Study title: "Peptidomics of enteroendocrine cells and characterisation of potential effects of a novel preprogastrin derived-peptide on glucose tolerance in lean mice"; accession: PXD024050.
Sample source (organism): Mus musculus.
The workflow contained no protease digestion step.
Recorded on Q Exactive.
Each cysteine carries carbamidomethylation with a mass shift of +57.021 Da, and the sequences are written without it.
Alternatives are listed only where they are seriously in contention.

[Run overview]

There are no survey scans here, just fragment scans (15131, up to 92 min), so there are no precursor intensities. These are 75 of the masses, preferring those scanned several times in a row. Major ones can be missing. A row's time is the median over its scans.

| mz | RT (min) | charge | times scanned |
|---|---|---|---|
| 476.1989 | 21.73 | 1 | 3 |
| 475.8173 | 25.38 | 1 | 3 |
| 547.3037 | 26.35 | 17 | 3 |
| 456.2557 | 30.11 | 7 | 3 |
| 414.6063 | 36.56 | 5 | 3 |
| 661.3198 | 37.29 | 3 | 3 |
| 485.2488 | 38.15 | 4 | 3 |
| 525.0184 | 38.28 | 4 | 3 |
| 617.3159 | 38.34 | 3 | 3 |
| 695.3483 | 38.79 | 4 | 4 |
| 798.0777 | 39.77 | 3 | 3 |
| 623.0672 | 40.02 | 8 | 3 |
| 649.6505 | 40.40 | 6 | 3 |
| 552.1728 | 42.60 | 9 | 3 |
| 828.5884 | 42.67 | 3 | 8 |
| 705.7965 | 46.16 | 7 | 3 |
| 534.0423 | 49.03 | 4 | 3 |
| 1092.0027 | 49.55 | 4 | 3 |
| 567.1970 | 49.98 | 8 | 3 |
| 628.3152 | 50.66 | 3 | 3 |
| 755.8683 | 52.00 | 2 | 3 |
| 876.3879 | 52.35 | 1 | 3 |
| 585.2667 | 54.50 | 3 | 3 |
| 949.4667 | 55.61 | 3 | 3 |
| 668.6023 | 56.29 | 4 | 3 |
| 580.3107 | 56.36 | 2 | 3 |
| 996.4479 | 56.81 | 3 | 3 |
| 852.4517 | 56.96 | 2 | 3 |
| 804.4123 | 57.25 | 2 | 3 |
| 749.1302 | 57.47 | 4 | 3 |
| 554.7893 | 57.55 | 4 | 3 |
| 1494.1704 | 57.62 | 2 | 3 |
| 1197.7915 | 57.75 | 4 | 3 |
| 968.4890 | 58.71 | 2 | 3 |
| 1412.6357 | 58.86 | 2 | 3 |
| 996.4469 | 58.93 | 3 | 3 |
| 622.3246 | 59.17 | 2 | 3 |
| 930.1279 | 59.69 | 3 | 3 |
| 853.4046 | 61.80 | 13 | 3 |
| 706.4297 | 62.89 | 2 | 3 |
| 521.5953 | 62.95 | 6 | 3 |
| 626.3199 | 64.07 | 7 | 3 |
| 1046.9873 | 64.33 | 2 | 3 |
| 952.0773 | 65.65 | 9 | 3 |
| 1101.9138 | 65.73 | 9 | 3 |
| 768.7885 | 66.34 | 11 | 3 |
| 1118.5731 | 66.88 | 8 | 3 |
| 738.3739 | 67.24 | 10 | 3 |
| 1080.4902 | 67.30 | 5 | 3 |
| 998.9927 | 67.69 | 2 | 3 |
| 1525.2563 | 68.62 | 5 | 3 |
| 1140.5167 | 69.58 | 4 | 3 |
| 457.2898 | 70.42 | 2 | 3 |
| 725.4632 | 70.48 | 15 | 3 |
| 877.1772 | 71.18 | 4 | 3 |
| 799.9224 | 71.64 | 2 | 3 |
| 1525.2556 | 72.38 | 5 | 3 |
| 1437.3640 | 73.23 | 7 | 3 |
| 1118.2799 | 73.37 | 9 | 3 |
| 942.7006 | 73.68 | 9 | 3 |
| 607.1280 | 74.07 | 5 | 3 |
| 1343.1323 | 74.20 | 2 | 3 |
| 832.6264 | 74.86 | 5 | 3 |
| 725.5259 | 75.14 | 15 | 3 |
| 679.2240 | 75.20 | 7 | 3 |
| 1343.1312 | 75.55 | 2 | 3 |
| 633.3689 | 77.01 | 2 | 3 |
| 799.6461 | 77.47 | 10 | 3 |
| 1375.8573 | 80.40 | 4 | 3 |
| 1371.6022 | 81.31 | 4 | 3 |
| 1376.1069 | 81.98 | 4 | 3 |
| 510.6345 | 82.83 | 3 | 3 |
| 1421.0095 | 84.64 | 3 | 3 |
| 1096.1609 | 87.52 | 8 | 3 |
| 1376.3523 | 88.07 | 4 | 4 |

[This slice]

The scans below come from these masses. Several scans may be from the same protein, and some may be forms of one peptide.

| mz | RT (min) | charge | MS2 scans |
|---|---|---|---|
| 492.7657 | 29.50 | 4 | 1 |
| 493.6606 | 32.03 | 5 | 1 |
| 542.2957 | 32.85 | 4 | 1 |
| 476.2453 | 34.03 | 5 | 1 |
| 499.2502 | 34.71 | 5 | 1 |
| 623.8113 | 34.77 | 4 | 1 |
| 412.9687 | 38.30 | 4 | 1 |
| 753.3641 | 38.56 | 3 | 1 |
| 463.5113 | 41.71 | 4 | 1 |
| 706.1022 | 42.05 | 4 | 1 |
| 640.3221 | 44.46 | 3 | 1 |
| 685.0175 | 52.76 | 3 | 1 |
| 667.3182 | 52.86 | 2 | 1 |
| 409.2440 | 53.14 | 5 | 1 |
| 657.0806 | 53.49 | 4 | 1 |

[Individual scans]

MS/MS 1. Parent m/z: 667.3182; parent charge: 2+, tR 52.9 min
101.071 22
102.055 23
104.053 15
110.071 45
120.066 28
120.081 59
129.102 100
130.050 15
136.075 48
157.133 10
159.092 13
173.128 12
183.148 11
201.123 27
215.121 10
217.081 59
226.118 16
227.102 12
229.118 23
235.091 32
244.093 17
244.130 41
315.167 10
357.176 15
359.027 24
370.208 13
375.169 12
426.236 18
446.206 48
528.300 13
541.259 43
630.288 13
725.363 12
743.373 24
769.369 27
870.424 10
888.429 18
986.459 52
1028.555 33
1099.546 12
Explained peaks: 120.066 = y(1), 235.091 = y(2), 888.429 = y(8), 244.130 = b(2), 315.167 = b(3), 446.206 = b(4), 630.288 = b(6), 743.373 = b(7), 986.459 = b(9), 1099.546 = b(10), 102.055 = y(1)-H2O, 217.081 = y(2)-H2O, 870.424 = y(8)-H2O, 226.118 = b(2)-H2O, 227.102 = b(2)-NH3, 725.363 = b(7)-H2O, 173.128 = SL-CO internal, 201.123 = SL internal, 229.118 = DL internal, 244.093 = QD internal, 357.176 = LQD internal, 426.236 = PSLQ internal, 541.259 = PSLQD internal, 101.071 = imm Q, 104.053 = imm M
Proposed peptide: KDAMPSLQDLDT 99%
From: Gastrokine-1 (Gkn1, Q9CR36)

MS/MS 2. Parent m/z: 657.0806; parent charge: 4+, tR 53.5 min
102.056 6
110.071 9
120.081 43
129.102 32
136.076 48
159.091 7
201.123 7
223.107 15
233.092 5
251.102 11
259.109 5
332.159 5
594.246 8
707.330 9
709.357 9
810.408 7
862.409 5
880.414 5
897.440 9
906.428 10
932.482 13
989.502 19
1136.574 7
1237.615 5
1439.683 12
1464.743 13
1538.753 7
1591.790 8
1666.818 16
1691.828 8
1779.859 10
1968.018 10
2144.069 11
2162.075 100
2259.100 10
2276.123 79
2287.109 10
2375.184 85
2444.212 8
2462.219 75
Explained peaks: 594.246 = y(5), 707.330 = y(6), 932.482 = y(8), 989.502 = y(9), 1136.574 = y(10), 1237.615 = y(11), 1464.743 = y(13), 2162.075 = y(19), 2276.123 = y(20), 2375.184 = y(21), 2462.219 = y(22), 251.102 = b(2), 2144.069 = y(19)-H2O, 2259.100 = y(20)-NH3, 2444.212 = y(22)-H2O, 233.092 = b(2)-H2O, 332.159 = b(3)-H2O, 223.107 = a(2), 102.056 = imm E, 120.081 = imm F, 136.076 = imm Y
Proposed peptide: YSVNPTRVEDLNTFGPKIAGMCR 99%
From: Gastrokine-1 (Gkn1, Q9CR36)

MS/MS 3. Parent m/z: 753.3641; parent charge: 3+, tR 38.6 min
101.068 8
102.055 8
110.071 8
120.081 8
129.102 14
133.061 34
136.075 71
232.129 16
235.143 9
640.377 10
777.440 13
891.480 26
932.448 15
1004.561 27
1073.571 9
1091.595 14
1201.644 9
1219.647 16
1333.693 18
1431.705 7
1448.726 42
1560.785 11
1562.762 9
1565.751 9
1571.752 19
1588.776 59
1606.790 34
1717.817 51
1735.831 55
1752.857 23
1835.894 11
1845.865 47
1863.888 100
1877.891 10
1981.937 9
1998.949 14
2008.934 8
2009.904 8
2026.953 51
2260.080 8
Explained peaks: 133.061 = y(1), 232.129 = y(2), 640.377 = b(6), 777.440 = b(7), 891.480 = b(8), 1004.561 = b(9), 1091.595 = b(10), 1219.647 = b(11), 1333.693 = b(12), 1448.726 = b(13), 1606.790 = b(15), 1735.831 = b(16), 1863.888 = b(17), 932.448 = b(17)++, 2026.953 = b(18), 120.081 = b(2)-NH3++, 1201.644 = b(11)-H2O, 1431.705 = b(13)-NH3, 1588.776 = b(15)-H2O, 1717.817 = b(16)-H2O, 1845.865 = b(17)-H2O, 2008.934 = b(18)-H2O, 1835.894 = a(17), 1998.949 = a(18), 102.055 = imm E, 110.071 = imm H, 136.075 = imm Y
Proposed peptide: RVVVGEHNLSQNDGTEQYVN 99%
From: Chymotrypsin-like elastase family member 1 (Cela1, Q91X79)

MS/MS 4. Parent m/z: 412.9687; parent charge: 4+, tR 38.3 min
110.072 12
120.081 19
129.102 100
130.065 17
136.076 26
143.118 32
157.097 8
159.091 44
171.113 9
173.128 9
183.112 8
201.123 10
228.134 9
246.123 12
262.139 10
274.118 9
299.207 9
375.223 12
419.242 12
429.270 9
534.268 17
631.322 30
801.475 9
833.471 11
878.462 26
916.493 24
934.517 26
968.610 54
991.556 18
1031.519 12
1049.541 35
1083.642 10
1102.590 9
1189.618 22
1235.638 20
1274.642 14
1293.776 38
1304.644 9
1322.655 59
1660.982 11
Explained peaks: 262.139 = y(2), 375.223 = y(3), 833.471 = y(7), 934.517 = y(8), 1049.541 = y(9), 1322.655 = y(11), 157.097 = b(2), 1031.519 = b(10), 1274.642 = b(12), 1304.644 = y(11)-H2O, 129.102 = a(2), 143.118 = GL-CO internal, 171.113 = GL internal, 173.128 = LS-CO internal, 183.112 = LS-H2O internal, 201.123 = LS internal, 228.134 = GGL internal, 246.123 = SW-CO internal, 274.118 = SW internal, 159.091 = imm W
Proposed peptide: VGGLSWDTSKKDLKD 99%
From: Heterogeneous nuclear ribonucleoprotein A/B (Hnrnpab, Q99020)

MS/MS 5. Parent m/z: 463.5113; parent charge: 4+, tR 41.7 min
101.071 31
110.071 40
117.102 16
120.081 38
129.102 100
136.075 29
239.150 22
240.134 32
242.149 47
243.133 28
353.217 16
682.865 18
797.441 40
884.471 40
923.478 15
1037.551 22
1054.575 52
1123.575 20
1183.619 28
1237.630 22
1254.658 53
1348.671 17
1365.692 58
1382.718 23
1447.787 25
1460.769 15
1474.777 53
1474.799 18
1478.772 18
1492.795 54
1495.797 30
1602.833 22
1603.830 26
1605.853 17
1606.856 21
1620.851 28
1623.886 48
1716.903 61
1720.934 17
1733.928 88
Explained peaks: 884.471 = y(7), 1183.619 = y(10), 1254.658 = y(11), 1382.718 = y(12), 1495.797 = y(13), 1623.886 = y(14), 797.441 = b(7), 1054.575 = b(10), 242.149 = y(2)-H2O, 243.133 = y(2)-NH3, 1237.630 = y(11)-NH3, 1365.692 = y(12)-NH3, 682.865 = y(12)-H2O++, 1478.772 = y(13)-NH3, 1606.856 = y(14)-NH3, 1733.928 = y(15)-H2O, 1037.551 = b(10)-NH3, 101.071 = imm Q, 110.071 = imm H, 120.081 = imm F
Proposed peptide: VQKLQAEGLSPRFHQL 99%
From: Carbonyl reductase [NADPH] 1 (Cbr1, P48758)

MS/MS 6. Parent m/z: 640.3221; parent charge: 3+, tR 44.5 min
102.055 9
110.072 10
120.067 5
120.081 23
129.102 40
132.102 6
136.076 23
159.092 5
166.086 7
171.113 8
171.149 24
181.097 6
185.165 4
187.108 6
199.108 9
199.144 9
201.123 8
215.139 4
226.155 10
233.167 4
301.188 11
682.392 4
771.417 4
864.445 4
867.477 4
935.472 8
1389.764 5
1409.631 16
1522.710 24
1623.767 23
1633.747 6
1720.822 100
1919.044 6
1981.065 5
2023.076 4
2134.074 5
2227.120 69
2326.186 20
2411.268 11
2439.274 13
Explained peaks: 301.188 = y(3), 864.445 = y(7), 935.472 = y(8), 1409.631 = y(12), 1522.710 = y(13), 1623.767 = y(14), 1720.822 = y(15), 199.144 = b(2), 187.108 = y(2)-NH3, 171.149 = a(2), 171.113 = PT-CO internal, 181.097 = PT-H2O internal, 199.108 = PT internal, 201.123 = LS internal, 215.139 = TL internal, 226.155 = PK internal, 102.055 = imm E, 120.081 = imm F
Proposed peptide: VVPTLSEEEAKQCFPKG 90%
From: Peroxiredoxin-6 (Prdx6, O08709)

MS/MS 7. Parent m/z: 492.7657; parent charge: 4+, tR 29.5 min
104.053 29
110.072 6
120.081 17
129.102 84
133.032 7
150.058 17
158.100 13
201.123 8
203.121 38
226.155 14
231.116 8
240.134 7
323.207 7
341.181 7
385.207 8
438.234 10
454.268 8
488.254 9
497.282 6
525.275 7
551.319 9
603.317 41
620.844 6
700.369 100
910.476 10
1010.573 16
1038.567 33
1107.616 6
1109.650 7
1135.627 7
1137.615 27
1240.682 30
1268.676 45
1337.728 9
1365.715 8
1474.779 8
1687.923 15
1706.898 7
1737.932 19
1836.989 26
Explained peaks: 150.058 = y(1), 603.317 = y(5), 700.369 = y(6), 1737.932 = y(17), 1836.989 = y(18), 231.116 = b(2), 488.254 = b(4), 1268.676 = b(13), 203.121 = a(2), 1240.682 = a(13), 226.155 = PK internal, 323.207 = PPK internal, 341.181 = PKD internal, 438.234 = PPKD internal, 454.268 = PKDL internal, 551.319 = PPKDL internal, 104.053 = imm M
Proposed peptide: MVKEQKGKGPGGAPPKDLM 90%
From: Gastrokine-1 (Gkn1, Q9CR36)

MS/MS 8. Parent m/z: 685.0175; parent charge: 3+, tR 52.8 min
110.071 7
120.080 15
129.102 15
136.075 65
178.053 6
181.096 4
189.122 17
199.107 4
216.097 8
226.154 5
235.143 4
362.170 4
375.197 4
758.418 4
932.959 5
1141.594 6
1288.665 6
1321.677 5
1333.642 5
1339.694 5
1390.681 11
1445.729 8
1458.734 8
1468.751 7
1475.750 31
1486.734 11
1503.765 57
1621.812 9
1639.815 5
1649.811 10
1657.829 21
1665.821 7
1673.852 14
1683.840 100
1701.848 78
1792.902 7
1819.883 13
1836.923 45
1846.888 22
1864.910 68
Explained peaks: 189.122 = y(2), 216.097 = b(2), 758.418 = b(7), 1333.642 = b(12), 1701.848 = b(16), 1864.910 = b(17), 932.959 = b(17)++, 1673.852 = y(16)-NH3, 1486.734 = b(14)-NH3, 1683.840 = b(16)-H2O, 1846.888 = b(17)-H2O, 1836.923 = a(17), 181.096 = PT-H2O internal, 199.107 = PT internal, 226.154 = PK internal, 362.170 = PTY internal, 120.080 = imm F, 136.075 = imm Y
Proposed peptide: NTFGPKIAGMCRGIPTYVA 90%
From: Gastrokine-1 (Gkn1, Q9CR36)

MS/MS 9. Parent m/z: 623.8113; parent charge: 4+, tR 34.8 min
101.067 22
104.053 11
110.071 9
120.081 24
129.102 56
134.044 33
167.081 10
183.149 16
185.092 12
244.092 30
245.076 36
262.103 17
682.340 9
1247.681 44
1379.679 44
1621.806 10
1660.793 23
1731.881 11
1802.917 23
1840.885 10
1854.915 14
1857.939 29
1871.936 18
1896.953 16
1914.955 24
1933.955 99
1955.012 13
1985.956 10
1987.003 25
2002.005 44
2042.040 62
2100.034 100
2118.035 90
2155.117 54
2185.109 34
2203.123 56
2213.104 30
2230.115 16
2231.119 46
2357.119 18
Explained peaks: 134.044 = y(1), 262.103 = y(2), 1731.881 = b(14), 1802.917 = b(15), 1933.955 = b(16), 2118.035 = b(18), 2231.119 = b(19), 244.092 = y(2)-H2O, 245.076 = y(2)-NH3, 2100.034 = b(18)-H2O, 2213.104 = b(19)-H2O, 2203.123 = a(19), 167.081 = PS-H2O internal, 185.092 = PS internal, 104.053 = imm M, 110.071 = imm H, 120.081 = imm F
Proposed peptide: FSKKSCIVHRMNKDAMPSLQD 90%
From: Gastrokine-1 (Gkn1, Q9CR36)

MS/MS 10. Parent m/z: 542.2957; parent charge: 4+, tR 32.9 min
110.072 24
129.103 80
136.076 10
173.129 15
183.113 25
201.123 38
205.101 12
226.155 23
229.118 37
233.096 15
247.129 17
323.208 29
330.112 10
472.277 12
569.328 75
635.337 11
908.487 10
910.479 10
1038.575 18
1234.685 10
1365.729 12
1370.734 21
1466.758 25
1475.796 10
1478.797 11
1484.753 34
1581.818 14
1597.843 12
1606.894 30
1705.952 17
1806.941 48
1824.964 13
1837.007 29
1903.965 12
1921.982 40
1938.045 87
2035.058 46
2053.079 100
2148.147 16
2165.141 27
Explained peaks: 247.129 = y(2), 472.277 = y(4), 569.328 = y(5), 908.487 = y(10), 1478.797 = y(15), 1606.894 = y(16), 1705.952 = y(17), 1837.007 = y(18), 1938.045 = y(19), 2053.079 = y(20), 229.118 = b(2), 1597.843 = b(16), 2035.058 = b(20), 910.479 = y(18)-NH3++, 201.123 = a(2), 205.101 = TM-CO internal, 226.155 = PK internal, 233.096 = TM internal, 323.208 = PPK internal
Proposed peptide: LDTMVKEQKGKGPGGAPPKDL 99%
From: Gastrokine-1 (Gkn1, Q9CR36)

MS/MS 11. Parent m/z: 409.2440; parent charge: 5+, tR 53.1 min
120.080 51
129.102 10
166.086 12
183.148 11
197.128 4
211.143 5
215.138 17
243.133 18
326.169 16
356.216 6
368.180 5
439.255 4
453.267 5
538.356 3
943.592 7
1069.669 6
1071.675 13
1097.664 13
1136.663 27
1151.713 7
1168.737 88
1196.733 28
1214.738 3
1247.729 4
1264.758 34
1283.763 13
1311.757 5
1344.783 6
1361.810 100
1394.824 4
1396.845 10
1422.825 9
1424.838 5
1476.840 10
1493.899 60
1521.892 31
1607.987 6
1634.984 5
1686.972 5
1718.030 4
Explained peaks: 166.086 = y(1), 1136.663 = y(9), 1264.758 = y(10), 1361.810 = y(11), 1476.840 = y(12), 1686.972 = y(14), 243.133 = b(2), 356.216 = b(3), 453.267 = b(4), 1247.729 = y(10)-NH3, 1344.783 = y(11)-NH3, 215.138 = a(2), 183.148 = LP-CO internal, 211.143 = LP internal, 326.169 = PID internal, 439.255 = LPID internal, 120.080 = imm F
Proposed peptide: IELPIDPKLNKRRGFVF 99%
From: Heterogeneous nuclear ribonucleoprotein A/B (Hnrnpab, Q99020)

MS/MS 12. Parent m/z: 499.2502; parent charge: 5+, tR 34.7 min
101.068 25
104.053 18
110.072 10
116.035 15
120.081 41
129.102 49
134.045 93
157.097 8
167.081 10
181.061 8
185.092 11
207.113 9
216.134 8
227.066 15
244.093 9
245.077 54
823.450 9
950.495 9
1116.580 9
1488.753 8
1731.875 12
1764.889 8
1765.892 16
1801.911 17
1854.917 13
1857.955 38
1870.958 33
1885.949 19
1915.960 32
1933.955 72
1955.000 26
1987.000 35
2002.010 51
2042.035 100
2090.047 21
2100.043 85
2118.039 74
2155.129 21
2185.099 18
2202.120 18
The same neutral mass as scan 9, in a different charge state and at about the same time. Shared peaks include that scan's b(14), b(16), b(18) and y(1).
Explained peaks: 134.045 = y(1), 1488.753 = b(12), 1731.875 = b(14), 1933.955 = b(16), 2118.039 = b(18), 116.035 = y(1)-H2O, 244.093 = y(2)-H2O, 245.077 = y(2)-NH3, 2100.043 = b(18)-H2O, 207.113 = a(2), 2090.047 = a(18), 157.097 = PS-CO internal, 167.081 = PS-H2O internal, 185.092 = PS internal, 216.134 = SK internal, 104.053 = imm M, 110.072 = imm H, 120.081 = imm F
Proposed peptide: FSKKSCIVHRMNKDAMPSLQD 90%
From: Gastrokine-1 (Gkn1, Q9CR36)

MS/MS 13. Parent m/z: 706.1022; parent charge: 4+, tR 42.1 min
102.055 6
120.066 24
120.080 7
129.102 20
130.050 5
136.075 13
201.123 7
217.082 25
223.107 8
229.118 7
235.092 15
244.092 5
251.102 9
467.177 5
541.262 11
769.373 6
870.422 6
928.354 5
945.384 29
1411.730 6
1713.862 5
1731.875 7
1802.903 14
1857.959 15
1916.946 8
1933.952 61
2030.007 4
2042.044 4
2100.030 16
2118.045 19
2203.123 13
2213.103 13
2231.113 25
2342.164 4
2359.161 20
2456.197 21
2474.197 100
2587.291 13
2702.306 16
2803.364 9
Against scan 9, this peptide measures about 329.16 Da heavier. Recurring here: that scan's b(14), b(15), b(16), b(18) and b(19).
Explained peaks: 120.066 = y(1), 235.092 = y(2), 1731.875 = b(14), 1802.903 = b(15), 1933.952 = b(16), 2118.045 = b(18), 2231.113 = b(19), 2359.161 = b(20), 2474.197 = b(21), 2587.291 = b(22), 2702.306 = b(23), 102.055 = y(1)-H2O, 217.082 = y(2)-H2O, 870.422 = y(8)-H2O, 1713.862 = b(14)-H2O, 1916.946 = b(16)-NH3, 2100.030 = b(18)-H2O, 2213.103 = b(19)-H2O, 2342.164 = b(20)-NH3, 2456.197 = b(21)-H2O, 2203.123 = a(19), 201.123 = SL internal, 229.118 = DL internal, 244.092 = QD internal, 541.262 = PSLQD internal, 120.080 = imm F
Proposed peptide: FSKKSCIVHRMNKDAMPSLQDLDT 90%
From: Gastrokine-1 (Gkn1, Q9CR36)

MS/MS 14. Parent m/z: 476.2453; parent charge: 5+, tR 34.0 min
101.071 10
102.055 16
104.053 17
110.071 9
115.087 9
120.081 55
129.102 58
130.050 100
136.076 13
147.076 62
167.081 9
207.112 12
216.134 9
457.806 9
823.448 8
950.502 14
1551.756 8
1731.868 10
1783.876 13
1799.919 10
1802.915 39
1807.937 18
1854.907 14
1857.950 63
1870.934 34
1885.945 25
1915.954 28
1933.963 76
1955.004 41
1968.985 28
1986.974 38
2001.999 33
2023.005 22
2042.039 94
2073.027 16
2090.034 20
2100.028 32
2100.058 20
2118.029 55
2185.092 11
Against scan 12, the neutral mass is about 115.02 Da lighter. The peaks in common include scan 12's b(14), b(16) and b(18).
Explained peaks: 147.076 = y(1), 950.502 = b(8), 1731.868 = b(14), 1802.915 = b(15), 1933.963 = b(16), 2118.029 = b(18), 130.050 = y(1)-NH3, 1915.954 = b(16)-H2O, 2100.028 = b(18)-H2O, 207.112 = a(2), 2090.034 = a(18), 216.134 = SK internal, 101.071 = imm Q, 104.053 = imm M, 110.071 = imm H, 120.081 = imm F
Proposed peptide: FSKKSCIVHRMNKDAMPSLQ 90%
From: Gastrokine-1 (Gkn1, Q9CR36)

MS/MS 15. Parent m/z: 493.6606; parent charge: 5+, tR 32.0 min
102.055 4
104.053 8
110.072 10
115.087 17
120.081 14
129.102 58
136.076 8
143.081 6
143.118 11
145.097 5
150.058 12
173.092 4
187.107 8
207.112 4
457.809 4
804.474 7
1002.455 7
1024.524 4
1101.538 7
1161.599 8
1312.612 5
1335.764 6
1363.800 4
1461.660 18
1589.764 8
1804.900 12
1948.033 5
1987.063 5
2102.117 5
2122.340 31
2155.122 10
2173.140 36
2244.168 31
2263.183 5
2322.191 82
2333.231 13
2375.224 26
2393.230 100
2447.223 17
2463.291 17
Explained peaks: 150.058 = y(1), 1002.455 = y(8), 1101.538 = y(9), 1461.660 = y(12), 1589.764 = y(13), 1804.900 = y(15), 2322.191 = y(19), 1161.599 = y(19)++, 2393.230 = y(20), 143.081 = b(2), 2244.168 = b(19), 1024.524 = y(17)-NH3++, 2375.224 = y(20)-H2O, 115.087 = a(2), 145.097 = AT-CO internal, 173.092 = AT internal, 104.053 = imm M, 110.072 = imm H, 120.081 = imm F
Proposed peptide: AATRLFSKKSCIVHRMNKDAM 90%
From: Gastrokine-1 (Gkn1, Q9CR36)

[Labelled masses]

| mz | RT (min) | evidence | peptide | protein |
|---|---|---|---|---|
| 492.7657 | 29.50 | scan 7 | MVKEQKGKGPGGAPPKDLM | Gkn1 |
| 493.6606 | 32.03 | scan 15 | AATRLFSKKSCIVHRMNKDAM | Gkn1 |
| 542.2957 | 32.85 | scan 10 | LDTMVKEQKGKGPGGAPPKDL | Gkn1 |
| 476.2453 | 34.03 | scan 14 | FSKKSCIVHRMNKDAMPSLQ | Gkn1 |
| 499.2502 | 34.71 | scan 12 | FSKKSCIVHRMNKDAMPSLQD | Gkn1 |
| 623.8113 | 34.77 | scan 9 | FSKKSCIVHRMNKDAMPSLQD | Gkn1 |
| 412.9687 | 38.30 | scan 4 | VGGLSWDTSKKDLKD | Hnrnpab |
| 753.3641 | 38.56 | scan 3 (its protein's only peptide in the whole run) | RVVVGEHNLSQNDGTEQYVN | Cela1 (rests on one peptide) |
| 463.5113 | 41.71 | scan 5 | VQKLQAEGLSPRFHQL | Cbr1 |
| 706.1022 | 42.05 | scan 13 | FSKKSCIVHRMNKDAMPSLQDLDT | Gkn1 |
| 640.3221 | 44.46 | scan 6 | VVPTLSEEEAKQCFPKG | Prdx6 |
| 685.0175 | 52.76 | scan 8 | NTFGPKIAGMCRGIPTYVA | Gkn1 |
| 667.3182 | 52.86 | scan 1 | KDAMPSLQDLDT | Gkn1 |
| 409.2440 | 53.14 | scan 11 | IELPIDPKLNKRRGFVF | Hnrnpab |
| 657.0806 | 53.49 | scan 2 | YSVNPTRVEDLNTFGPKIAGMCR | Gkn1 |

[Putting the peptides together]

- Scans 1, 2, 7, 8, 9, 10, 12, 13, 14 and 15: 9 peptides of Gastrokine-1 (Gkn1, Q9CR36). These scans cover residues 71-148 of its 184 residues.
- Scans 4 and 11: 2 peptides of Heterogeneous nuclear ribonucleoprotein A/B (Hnrnpab, Q99020). These scans cover residues 79-93 and 188-204 of its 285 residues.